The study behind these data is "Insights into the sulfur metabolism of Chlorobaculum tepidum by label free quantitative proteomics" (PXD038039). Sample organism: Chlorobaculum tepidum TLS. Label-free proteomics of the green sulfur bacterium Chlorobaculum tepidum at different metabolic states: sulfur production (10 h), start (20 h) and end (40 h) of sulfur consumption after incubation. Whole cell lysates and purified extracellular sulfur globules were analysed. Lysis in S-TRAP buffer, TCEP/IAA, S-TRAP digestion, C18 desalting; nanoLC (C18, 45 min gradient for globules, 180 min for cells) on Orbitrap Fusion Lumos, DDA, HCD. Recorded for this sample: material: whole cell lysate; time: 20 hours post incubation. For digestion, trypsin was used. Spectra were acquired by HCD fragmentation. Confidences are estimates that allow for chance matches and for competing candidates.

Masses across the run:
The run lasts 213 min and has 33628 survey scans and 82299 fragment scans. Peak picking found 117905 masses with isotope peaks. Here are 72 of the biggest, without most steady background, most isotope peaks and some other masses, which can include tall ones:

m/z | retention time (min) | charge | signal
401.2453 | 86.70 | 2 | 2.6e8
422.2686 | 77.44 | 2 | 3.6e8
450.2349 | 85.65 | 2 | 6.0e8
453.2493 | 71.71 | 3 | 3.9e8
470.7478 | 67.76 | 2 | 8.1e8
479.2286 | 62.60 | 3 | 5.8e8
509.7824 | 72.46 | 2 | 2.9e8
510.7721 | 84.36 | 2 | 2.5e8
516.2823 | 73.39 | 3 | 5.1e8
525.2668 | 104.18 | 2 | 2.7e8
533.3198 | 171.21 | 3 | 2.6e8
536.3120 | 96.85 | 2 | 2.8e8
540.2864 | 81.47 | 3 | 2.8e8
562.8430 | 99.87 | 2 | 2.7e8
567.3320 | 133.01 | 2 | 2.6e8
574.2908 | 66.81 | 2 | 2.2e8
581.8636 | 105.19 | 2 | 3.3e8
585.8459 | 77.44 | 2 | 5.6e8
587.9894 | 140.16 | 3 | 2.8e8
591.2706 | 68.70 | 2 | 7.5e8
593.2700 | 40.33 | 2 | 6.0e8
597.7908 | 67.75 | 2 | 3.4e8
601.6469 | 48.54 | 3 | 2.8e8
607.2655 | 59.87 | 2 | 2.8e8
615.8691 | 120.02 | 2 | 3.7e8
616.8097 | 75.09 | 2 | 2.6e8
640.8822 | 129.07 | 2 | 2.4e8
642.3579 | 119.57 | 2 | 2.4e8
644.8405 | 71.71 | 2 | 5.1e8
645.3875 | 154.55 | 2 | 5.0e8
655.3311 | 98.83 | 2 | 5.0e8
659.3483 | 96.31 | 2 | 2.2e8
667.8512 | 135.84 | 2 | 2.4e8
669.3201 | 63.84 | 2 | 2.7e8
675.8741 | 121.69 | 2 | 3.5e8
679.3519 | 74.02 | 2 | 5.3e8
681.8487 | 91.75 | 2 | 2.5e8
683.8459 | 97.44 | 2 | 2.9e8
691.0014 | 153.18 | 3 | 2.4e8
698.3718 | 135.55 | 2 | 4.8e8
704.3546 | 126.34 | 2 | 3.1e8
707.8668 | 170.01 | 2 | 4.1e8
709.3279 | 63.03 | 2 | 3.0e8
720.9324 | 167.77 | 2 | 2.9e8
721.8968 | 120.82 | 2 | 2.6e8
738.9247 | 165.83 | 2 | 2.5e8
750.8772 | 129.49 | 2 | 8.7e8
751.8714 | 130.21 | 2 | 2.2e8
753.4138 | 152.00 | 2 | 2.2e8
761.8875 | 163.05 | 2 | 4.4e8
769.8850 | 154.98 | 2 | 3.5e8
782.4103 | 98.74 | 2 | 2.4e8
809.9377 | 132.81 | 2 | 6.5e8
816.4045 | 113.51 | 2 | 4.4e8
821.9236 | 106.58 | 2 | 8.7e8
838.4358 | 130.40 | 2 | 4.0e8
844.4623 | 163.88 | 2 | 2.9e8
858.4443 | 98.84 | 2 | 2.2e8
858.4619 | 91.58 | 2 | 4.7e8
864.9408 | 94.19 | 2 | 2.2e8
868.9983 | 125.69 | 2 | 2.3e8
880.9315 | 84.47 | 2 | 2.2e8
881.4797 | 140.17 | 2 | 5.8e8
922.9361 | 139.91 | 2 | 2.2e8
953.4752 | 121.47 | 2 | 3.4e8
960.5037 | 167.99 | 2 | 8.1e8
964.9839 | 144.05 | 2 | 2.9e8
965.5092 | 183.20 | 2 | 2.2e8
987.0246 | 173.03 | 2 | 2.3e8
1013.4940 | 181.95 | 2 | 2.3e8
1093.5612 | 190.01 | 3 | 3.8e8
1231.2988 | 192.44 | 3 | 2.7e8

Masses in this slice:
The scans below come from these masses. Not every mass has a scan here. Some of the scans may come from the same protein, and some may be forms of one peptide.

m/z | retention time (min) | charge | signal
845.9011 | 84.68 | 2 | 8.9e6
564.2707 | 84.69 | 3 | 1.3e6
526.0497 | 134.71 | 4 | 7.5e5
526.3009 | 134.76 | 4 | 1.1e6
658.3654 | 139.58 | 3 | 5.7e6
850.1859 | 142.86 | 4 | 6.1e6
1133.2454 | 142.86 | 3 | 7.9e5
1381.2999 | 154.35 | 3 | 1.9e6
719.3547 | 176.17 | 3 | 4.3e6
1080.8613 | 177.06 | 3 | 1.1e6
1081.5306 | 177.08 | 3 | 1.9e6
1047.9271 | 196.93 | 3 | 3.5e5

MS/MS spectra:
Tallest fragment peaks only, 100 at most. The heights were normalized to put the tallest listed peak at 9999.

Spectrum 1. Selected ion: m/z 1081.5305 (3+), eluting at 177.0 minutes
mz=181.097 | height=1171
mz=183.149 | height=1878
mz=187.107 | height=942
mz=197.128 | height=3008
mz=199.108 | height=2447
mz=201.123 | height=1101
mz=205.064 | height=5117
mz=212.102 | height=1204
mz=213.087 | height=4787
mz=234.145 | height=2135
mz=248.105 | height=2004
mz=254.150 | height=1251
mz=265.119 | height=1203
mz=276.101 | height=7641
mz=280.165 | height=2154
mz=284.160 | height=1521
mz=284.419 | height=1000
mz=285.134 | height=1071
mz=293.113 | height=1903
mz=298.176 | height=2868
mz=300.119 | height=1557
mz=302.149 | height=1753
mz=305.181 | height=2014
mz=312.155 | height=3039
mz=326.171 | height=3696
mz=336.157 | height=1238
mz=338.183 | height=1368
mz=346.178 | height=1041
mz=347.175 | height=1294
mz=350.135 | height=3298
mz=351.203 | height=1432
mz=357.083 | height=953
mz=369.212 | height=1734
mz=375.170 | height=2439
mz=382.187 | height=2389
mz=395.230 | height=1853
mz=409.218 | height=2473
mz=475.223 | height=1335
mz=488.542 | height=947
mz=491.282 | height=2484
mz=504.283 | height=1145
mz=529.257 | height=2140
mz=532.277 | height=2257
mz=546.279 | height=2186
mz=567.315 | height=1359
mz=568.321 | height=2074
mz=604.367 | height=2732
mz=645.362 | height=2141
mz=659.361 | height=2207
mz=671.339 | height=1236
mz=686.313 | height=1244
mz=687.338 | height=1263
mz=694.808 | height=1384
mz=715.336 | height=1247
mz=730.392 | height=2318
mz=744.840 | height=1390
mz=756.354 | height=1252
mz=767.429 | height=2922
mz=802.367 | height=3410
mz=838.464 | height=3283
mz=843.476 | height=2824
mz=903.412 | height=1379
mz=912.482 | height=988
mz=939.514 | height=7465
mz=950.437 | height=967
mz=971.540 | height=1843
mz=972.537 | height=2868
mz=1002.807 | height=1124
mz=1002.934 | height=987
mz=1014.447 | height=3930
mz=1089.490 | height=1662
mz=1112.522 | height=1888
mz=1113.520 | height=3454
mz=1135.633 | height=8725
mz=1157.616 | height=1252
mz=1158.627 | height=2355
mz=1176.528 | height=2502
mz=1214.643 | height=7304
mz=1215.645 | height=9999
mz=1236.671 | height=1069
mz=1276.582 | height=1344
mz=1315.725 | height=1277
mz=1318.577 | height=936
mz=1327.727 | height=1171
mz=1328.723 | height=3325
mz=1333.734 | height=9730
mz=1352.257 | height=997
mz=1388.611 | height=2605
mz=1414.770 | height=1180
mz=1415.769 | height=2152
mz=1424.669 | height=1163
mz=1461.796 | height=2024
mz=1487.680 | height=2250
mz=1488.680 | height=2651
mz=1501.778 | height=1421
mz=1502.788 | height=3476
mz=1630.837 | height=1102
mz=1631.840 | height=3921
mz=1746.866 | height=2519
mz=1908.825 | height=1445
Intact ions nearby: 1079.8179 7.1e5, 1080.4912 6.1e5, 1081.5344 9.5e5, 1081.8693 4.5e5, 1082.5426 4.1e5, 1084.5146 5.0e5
Hits:
#1 M(ox)GAVPFHFWSPDVYEGAPTPVTAYLSVASK with an M+2 precursor - confident
Peak labels: y13 1333.734 | y11 1135.633 | b3 276.101 | y9 939.514 | b2 205.064 | PFHFWS internal 802.367 | YEG internal 350.135 | y8 838.464 | PDV internal 312.155 | y7 767.429 | TPV internal 298.176 | y6 604.367 | b13 iso1 1488.680 | b12 1388.611 | b10 1176.528 | y5 491.282 | b4 375.170 | PFH internal 382.187 | PVTAY internal 532.277 | b13 1487.680 | TPV-H2O internal 280.165 | PVTAYL internal 645.362 | PFHF internal 529.257 | y2 234.145 | y11++ 568.321 | y15 1461.796 | y3 305.181 | a3 248.105 | PTPV internal 395.230 | PVTA internal 369.212 | b9 1089.490 | SPD internal 300.119 | b12++ 694.808 | b8 903.412 | PTPVTA internal 567.315 | a4 347.175 | y13-H2O 1315.725 | b7 756.354 | PFHFW internal 715.336 | TAY internal 336.157 | b3-CH4SO 212.102 | y12 1236.671

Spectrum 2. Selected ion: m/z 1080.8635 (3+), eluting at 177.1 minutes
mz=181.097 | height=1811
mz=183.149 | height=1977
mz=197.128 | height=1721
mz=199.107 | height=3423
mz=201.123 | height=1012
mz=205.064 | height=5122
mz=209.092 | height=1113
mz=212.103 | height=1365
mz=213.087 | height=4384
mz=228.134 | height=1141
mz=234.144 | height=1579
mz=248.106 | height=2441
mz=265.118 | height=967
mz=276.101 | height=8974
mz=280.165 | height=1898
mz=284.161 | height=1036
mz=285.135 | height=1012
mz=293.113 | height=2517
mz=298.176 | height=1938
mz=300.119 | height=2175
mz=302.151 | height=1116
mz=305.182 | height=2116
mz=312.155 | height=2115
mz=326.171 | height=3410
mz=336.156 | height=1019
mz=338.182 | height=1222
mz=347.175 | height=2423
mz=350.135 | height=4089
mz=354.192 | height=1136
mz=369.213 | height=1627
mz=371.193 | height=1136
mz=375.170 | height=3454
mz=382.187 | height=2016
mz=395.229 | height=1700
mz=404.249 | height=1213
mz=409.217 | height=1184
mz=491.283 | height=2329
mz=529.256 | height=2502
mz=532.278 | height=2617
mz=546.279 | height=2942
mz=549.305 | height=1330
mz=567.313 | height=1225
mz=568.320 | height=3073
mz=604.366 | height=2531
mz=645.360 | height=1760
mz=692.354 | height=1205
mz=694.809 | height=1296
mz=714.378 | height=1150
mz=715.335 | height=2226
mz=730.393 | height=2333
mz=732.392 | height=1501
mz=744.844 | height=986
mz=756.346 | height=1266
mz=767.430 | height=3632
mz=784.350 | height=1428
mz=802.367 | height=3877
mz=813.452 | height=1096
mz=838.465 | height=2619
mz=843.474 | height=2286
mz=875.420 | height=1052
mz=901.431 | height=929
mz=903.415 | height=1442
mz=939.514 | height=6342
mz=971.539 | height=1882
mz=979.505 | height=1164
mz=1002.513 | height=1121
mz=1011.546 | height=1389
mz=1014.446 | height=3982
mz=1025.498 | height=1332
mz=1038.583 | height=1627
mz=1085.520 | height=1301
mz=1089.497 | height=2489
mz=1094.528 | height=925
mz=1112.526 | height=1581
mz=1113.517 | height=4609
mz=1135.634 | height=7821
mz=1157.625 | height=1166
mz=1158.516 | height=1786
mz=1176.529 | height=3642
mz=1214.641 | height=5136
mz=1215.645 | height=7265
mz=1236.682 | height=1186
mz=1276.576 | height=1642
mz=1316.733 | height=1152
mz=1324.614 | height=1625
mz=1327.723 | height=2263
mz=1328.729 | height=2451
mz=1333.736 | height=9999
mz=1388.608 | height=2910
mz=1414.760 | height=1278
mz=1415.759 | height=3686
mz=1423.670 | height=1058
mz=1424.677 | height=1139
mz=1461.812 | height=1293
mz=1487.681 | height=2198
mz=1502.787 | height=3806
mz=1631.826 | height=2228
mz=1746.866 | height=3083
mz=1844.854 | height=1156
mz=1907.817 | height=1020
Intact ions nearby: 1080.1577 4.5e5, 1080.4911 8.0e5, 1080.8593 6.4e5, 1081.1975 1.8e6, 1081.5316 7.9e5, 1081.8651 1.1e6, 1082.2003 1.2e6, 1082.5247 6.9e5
Hits:
#1 M(ox)GAVPFHFWSPDVYEGAPTPVTAYLSVASK - confident
Peak labels: y13 1333.736 | b3 276.101 | y11 1135.634 | y9 939.514 | b2 205.064 | YEG internal 350.135 | PFHFWS internal 802.367 | b10 1176.529 | y7 767.430 | b4 375.170 | y11++ 568.320 | b12 1388.608 | y8 838.465 | PVTAY internal 532.278 | y6 604.366 | PFHF internal 529.256 | b9 1089.497 | a3 248.106 | a4 347.175 | y5 491.283 | PFHFW internal 715.335 | b13 1487.681 | SPD internal 300.119 | y3 305.182 | PDV internal 312.155 | PFH internal 382.187 | TPV internal 298.176 | TPV-H2O internal 280.165 | b10-H2O 1158.516 | PVTAYL internal 645.360 | PTPV internal 395.229 | PVTA internal 369.213 | y10 1038.583 | b12-CH4SO 1324.614 | b10-CH4SO 1112.526 | y2 234.144 | b8 903.415 | b3-CH4SO 212.103 | b9-CH4SO 1025.498 | b12++ 694.809 | b7 756.346 | PTPVTA internal 567.313 | y4 404.249 | b7-CH4SO 692.354 | y12 1236.682 | GAV internal 228.134 | b13-CH4SO iso1 1424.677 | b13-CH4SO 1423.670 | a8 875.420 | TAY internal 336.156

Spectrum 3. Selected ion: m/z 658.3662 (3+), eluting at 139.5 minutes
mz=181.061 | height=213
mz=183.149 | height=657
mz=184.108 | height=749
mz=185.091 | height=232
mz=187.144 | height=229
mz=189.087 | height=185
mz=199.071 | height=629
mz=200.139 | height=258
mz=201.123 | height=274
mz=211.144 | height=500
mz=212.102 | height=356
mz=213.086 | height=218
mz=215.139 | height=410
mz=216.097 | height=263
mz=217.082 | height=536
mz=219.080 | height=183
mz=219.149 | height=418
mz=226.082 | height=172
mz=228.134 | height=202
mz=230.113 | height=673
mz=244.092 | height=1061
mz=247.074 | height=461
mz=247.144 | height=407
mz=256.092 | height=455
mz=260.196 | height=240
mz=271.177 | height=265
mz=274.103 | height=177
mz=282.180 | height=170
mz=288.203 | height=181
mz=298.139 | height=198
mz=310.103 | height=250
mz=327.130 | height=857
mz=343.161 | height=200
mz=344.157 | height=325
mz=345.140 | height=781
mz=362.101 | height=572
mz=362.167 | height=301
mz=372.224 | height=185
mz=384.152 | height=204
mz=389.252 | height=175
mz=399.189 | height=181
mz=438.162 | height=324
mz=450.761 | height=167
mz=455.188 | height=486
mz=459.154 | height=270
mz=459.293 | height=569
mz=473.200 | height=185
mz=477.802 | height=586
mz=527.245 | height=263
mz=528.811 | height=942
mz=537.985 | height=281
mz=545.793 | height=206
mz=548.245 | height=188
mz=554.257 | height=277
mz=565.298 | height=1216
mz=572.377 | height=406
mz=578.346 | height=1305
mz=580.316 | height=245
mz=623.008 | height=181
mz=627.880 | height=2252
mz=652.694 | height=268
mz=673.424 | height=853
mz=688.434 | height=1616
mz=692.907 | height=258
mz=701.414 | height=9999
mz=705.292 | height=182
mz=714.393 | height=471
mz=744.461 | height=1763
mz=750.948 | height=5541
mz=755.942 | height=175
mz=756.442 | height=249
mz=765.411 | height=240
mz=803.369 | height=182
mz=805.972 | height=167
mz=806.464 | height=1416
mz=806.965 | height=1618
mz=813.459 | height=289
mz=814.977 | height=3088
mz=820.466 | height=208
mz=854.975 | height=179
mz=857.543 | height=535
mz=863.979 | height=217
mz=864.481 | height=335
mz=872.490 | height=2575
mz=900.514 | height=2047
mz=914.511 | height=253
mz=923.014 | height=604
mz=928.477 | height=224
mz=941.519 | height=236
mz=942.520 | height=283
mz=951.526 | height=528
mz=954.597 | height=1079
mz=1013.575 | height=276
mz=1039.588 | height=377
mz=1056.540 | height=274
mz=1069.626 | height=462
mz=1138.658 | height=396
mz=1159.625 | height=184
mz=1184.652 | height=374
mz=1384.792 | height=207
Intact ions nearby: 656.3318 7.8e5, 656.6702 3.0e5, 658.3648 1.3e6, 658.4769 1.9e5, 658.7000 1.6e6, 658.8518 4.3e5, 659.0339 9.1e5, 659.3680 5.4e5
Hits:
#1 AGTDQVFVVRPDSIVTLR - confident
Peak labels: y12++ 701.414 | y13++ 750.948 | y14++ 814.977 | y15++ 872.490 | y11++ 627.880 | y8 900.514 | y14-NH3++ iso1 806.965 | y6 688.434 | y14-NH3++ 806.464 | y10++ 578.346 | DQ internal 244.092 | y9++ 528.811 | b4-H2O 327.130 | b4 345.140 | b3 230.113 | TD-H2O internal 199.071 | y16++ 923.014 | TD internal 217.082 | y17++ 951.526 | b5-H2O 455.188 | GTD-H2O internal 256.092 | VF-CO internal 219.149 | TL internal 215.139 | VF internal 247.144 | y10-NH3 1138.658 | y9-NH3 1039.588 | b3-H2O 212.102 | y15-NH3++ iso1 864.481 | y17-H2O++ 942.520 | b6-H2O 554.257 | SI internal 201.123 | b10-NH3 1056.540 | parent-NH3+++ 652.694 | y2-NH3 271.177 | DQ-CO internal 216.097 | y12-NH3++ 692.907 | QV-CO internal 200.139 | PD-CO internal 185.091 | TL-CO internal 187.144 | PD internal 213.086 | y15-NH3++ 863.979 | y12-NH3 1384.792 | QV internal 228.134 | DQV internal 343.161 | b5 473.200 | TD-CO internal 189.087 | y3-NH3 372.224 | y2 288.203 | GTD internal 274.103 | y3 389.252 | y14-H2O++ 805.972 | y8++ 450.761
Likely interfering peptide: MDDPIATIAQLK, charge 2, m/z 658.35; its peaks: b2 247.074 | y2 260.196 | b3 362.101 | b4 459.154 | y4 459.293 | y5 572.377 | y6 673.424 | y7 744.461 | y8 857.543 | y9 954.597 | y10 1069.626 | y11 1184.652

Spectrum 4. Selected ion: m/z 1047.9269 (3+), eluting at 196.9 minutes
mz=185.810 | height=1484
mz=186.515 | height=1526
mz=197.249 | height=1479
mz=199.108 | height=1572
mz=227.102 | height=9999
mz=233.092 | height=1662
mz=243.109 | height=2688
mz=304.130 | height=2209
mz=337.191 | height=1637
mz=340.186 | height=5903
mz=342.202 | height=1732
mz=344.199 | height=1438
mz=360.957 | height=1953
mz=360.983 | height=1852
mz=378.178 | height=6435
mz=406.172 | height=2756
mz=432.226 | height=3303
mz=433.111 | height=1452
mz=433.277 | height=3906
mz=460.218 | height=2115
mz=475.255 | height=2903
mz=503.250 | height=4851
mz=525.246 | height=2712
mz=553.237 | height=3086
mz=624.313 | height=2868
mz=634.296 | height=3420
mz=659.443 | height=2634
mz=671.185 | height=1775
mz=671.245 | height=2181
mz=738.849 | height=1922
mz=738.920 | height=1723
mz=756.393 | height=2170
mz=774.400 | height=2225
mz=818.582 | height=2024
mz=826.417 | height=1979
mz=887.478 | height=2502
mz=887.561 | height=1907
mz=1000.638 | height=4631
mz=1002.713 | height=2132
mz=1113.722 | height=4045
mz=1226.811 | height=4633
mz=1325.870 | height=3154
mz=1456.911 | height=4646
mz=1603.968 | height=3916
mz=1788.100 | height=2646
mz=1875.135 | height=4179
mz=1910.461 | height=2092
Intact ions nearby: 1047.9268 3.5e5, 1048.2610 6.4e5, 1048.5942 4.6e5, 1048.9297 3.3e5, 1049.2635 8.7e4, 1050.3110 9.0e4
Hits:
#1 GGAGYFVPEIYLSALFMVLILLDLITGKK - confident
Peak labels: a5 378.178 | PEI internal 340.186 | PEIY internal 503.250 | y13 1456.911 | y11 1226.811 | y9 1000.638 | y17 1875.135 | y10 1113.722 | y14 1603.968 | y4 433.277 | b7-H2O 634.296 | y12 1325.870 | b6 553.237 | b5 406.172 | a6 525.246 | b4 243.109 | y16 1788.100 | y6 659.443 | y8 887.561 | LLD internal 342.202 | MVL internal 344.199

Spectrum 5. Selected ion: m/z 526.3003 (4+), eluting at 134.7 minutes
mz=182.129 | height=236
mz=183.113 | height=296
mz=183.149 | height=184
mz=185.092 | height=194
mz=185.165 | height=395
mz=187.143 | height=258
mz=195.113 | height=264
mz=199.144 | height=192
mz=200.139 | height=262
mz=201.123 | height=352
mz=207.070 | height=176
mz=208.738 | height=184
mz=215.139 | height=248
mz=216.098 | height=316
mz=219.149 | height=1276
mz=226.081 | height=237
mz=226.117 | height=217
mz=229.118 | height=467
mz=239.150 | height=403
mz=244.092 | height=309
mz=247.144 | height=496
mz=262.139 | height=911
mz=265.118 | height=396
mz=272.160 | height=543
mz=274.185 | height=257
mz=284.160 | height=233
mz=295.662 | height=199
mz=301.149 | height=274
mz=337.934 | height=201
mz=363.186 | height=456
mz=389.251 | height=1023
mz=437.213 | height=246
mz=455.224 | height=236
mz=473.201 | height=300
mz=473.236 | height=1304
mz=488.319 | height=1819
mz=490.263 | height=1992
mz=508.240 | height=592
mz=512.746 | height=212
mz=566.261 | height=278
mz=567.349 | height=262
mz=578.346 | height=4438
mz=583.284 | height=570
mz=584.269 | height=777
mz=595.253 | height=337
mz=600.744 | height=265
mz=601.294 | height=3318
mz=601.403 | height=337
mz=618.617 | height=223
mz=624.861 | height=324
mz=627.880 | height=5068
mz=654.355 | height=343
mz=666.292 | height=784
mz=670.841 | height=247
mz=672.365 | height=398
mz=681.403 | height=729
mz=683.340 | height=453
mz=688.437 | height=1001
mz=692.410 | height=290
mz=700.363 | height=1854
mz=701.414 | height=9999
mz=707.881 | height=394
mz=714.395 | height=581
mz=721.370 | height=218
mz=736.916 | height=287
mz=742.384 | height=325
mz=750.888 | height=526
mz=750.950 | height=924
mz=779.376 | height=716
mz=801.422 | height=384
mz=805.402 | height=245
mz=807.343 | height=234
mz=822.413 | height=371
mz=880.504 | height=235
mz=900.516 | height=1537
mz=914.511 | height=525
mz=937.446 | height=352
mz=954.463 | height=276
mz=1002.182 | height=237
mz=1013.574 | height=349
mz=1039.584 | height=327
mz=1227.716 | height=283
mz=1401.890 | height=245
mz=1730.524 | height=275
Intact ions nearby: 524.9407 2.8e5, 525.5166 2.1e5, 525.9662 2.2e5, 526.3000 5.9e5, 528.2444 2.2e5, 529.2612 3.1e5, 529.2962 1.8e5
Hits:
#1 KAGTDQVFVVRPDSIVTLR with an M+1 precursor - confident
Peak labels: y12++ 701.414 | y11++ 627.880 | y10++ 578.346 | b6 601.294 | b7 700.363 | y4 488.319 | y8 900.516 | b5 473.236 | VF-CO internal 219.149 | y3 389.251 | y6 688.437 | y13++ 750.950 | b6-NH3 584.269 | b6-H2O 583.284 | b14++ 750.888 | VF internal 247.144 | b7-NH3 683.340 | b3-H2O 239.150 | a7 672.365 | SI internal 201.123 | y5 601.403 | y9-NH3 1039.584 | b14-NH3++ 742.384 | DQ-CO internal 216.098 | DQ internal 244.092 | b2-NH3 183.113 | y12-H2O++ 692.410 | b6++ 301.149 | b2 200.139 | TL-CO internal 187.143 | TL internal 215.139 | b5-H2O 455.224 | b2-H2O 182.129 | VV internal 199.144

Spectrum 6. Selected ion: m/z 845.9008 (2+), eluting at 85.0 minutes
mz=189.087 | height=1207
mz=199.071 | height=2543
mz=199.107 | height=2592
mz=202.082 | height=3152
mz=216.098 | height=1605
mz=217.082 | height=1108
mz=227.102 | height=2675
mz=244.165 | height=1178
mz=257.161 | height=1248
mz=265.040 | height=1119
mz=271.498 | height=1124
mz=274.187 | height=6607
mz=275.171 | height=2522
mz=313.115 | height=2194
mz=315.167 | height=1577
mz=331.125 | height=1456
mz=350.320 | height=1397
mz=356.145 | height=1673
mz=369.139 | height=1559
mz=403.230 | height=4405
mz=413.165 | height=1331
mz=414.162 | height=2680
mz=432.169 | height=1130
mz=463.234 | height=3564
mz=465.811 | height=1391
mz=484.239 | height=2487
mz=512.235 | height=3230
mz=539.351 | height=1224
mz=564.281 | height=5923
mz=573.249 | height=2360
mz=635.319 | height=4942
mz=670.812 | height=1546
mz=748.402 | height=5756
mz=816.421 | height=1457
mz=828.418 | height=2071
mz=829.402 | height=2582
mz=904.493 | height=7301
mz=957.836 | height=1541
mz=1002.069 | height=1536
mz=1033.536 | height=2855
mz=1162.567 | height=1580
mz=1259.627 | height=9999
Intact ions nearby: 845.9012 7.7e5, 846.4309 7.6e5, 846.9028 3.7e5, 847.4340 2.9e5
Hits:
#1 ESNTPEEGVIATGMGAK - confident
Peak labels: y13 1259.627 | y10 904.493 | y6 564.281 | y8 748.402 | y7 635.319 | y5 463.234 | PEEGV internal 512.235 | SN internal 202.082 | y11 1033.536 | b4-H2O 414.162 | PE internal 227.102 | TP internal 199.107 | b2-H2O 199.071 | y3 275.171 | b3-H2O 313.115 | PEE internal 356.145 | NT internal 216.098 | y12 1162.567 | b3 331.125 | PEEG internal 413.165 | y3-H2O 257.161 | a2 189.087 | b4 432.169 | b2 217.082

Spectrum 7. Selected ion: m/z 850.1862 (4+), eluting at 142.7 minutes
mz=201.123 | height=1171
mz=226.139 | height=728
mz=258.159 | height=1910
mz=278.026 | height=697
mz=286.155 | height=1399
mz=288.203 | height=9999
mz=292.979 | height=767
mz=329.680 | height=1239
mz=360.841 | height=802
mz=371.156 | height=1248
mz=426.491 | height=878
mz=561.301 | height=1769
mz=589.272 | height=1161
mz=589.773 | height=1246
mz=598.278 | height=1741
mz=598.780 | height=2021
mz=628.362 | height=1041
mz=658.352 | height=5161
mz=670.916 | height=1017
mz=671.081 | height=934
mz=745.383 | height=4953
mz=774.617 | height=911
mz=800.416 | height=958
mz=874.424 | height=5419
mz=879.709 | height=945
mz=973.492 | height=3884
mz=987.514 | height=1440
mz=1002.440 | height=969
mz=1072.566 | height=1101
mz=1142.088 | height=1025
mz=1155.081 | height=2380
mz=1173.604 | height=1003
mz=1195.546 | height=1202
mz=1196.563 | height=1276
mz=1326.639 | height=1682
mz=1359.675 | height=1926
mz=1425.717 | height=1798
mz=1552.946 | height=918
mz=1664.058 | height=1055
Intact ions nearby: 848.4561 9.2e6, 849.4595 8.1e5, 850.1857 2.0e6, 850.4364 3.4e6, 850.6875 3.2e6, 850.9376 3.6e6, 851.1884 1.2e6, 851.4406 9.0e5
Hits:
#1 WVSTGHTQGASTIVLSGLDKGETVVESPSADLR - fairly confident
Peak labels: y2 288.203 | y8 874.424 | y6 658.352 | y7 745.383 | y9 973.492 | b23-NH3++ 1155.081 | b12-H2O++ iso1 598.780 | y13 1359.675 | a2 258.159 | b14 1425.717 | y5 561.301 | b12-H2O++ 598.278 | b13 1326.639 | b2 286.155 | PSAD internal 371.156 | y6++ 329.680 | b12-H2O 1195.546 | LS internal 201.123 | y10 1072.566 | y11 1173.604

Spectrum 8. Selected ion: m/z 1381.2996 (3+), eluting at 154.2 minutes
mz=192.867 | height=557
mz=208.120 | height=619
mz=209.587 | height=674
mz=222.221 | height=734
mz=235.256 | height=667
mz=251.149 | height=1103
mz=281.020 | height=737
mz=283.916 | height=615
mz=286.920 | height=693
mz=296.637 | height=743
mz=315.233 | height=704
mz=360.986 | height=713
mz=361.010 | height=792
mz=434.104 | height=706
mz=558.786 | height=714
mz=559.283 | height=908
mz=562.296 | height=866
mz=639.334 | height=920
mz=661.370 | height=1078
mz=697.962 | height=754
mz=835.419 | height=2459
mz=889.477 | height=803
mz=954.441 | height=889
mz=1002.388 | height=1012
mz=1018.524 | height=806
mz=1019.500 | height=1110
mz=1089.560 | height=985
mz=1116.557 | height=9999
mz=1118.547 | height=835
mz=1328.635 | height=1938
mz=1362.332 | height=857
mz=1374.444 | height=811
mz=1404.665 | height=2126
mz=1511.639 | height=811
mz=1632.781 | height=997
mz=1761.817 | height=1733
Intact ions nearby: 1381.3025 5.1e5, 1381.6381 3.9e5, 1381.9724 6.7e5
Hits: no peptide assigned
Some peaks fit a peptide that may have been co-isolated: IHPDVVLDEADEALDEPNYNNFNTSPDPPSPYADLEK, charge 3, m/z 1380.96; its peaks: b2 251.149 | b5 562.296 | b6 661.370 | y7 835.419 | b8 889.477 | b9 1018.524 | y9 1019.500 | b10 1089.560 | y10 1116.557 | y12 1328.635 | b13 1404.665 | b15 1632.781 | b16 1761.817

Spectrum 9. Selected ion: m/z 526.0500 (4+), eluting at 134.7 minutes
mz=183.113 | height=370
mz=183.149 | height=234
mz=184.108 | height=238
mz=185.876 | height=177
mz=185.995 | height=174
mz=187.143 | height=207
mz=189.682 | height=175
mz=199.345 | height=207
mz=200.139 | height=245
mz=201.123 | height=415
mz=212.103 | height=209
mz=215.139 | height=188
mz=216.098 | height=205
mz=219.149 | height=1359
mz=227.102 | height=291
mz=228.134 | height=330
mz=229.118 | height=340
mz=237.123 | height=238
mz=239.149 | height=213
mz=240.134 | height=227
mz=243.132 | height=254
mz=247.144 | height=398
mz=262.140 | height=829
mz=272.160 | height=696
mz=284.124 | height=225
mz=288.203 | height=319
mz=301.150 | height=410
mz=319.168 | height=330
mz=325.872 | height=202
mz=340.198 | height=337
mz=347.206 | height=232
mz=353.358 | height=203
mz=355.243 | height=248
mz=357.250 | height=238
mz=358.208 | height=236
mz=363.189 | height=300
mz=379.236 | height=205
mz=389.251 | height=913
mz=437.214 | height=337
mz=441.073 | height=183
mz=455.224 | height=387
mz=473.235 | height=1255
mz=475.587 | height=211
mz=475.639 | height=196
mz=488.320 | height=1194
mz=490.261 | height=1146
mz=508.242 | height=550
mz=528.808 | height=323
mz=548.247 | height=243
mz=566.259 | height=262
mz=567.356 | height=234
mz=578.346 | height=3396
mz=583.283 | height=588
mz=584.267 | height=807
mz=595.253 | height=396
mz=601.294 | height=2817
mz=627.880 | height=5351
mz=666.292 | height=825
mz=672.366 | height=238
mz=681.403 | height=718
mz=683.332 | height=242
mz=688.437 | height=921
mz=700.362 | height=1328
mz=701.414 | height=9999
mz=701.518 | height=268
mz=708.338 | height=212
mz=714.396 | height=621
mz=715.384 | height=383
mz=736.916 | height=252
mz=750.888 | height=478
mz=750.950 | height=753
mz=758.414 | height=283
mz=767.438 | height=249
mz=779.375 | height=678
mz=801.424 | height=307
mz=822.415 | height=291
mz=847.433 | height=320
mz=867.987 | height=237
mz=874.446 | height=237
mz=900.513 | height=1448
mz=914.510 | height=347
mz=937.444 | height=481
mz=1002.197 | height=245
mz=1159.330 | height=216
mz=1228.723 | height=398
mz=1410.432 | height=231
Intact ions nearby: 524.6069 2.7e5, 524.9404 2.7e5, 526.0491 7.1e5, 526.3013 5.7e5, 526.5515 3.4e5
Compared with scan 3, the neutral mass is about 128.09 Da heavier. Shared peaks include that scan's y3, y6, y8, y9++, y10++, y11++, y12++ and y13++. Shifted by that mass: scan 3's b3 to 358.208 (b4 here), b4 to 473.235 (b5 here), b5 to 601.294 (b6 here).
Hits:
#1 KAGTDQVFVVRPDSIVTLR - confident
Peak labels: y12++ 701.414 | y11++ 627.880 | y10++ 578.346 | b6 601.294 | y8 900.513 | VF-CO internal 219.149 | b7 700.362 | b5 473.235 | y4 488.320 | y6 688.437 | y3 389.251 | b6-NH3 584.267 | y13++ 750.950 | b6-H2O 583.283 | b14++ 750.888 | SI internal 201.123 | b6++ 301.150 | VF internal 247.144 | b5-H2O 455.224 | b2-NH3 183.113 | y16-NH3++ 914.510 | b4-H2O 340.198 | QV internal 228.134 | y9++ 528.808 | b8 847.433 | y2 288.203 | VVR internal 355.243 | b2 200.139 | b7-NH3 683.332 | a7 672.366 | b5++ 237.123 | b4 358.208 | b3-NH3 240.134 | b3-H2O 239.149 | TL-CO internal 187.143 | TL internal 215.139

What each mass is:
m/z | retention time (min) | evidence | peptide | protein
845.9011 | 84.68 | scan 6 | ESNTPEEGVIATGMGAK | ndhB
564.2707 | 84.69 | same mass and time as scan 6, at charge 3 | ESNTPEEGVIATGMGAK | ndhB
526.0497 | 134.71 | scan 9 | KAGTDQVFVVRPDSIVTLR | Multidrug resistance protein MdtA-like C-terminal permuted SH3 domain-containing protein (Q8KAV3)
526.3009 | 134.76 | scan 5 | KAGTDQVFVVRPDSIVTLR with an M+1 precursor | Multidrug resistance protein MdtA-like C-terminal permuted SH3 domain-containing protein (Q8KAV3)
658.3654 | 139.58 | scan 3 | AGTDQVFVVRPDSIVTLR | Multidrug resistance protein MdtA-like C-terminal permuted SH3 domain-containing protein (Q8KAV3)
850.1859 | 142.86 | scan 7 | WVSTGHTQGASTIVLSGLDKGETVVESPSADLR | Multidrug resistance protein MdtA-like C-terminal permuted SH3 domain-containing protein (Q8KAV3)
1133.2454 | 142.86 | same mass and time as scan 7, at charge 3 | WVSTGHTQGASTIVLSGLDKGETVVESPSADLR | Multidrug resistance protein MdtA-like C-terminal permuted SH3 domain-containing protein (Q8KAV3)
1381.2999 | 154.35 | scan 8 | unknown | -
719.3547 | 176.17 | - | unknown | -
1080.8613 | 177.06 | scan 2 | M(ox)GAVPFHFWSPDVYEGAPTPVTAYLSVASK | ndhB
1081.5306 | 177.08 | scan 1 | M(ox)GAVPFHFWSPDVYEGAPTPVTAYLSVASK with an M+2 precursor | ndhB
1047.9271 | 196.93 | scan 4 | GGAGYFVPEIYLSALFMVLILLDLITGKK | ndhB

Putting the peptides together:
- Scans 1, 2, 4 and 6: 3 peptides of NADH-quinone oxidoreductase subunit N (ndhB, Q8KEB3). These scans cover residues 19-47, 236-265 and 459-475 of its 511 residues.
- Scans 3, 5, 7 and 9: 3 peptides of Multidrug resistance protein MdtA-like C-terminal permuted SH3 domain-containing protein (CT2048, Q8KAV3). These scans cover residues 100-151 of its 172 residues.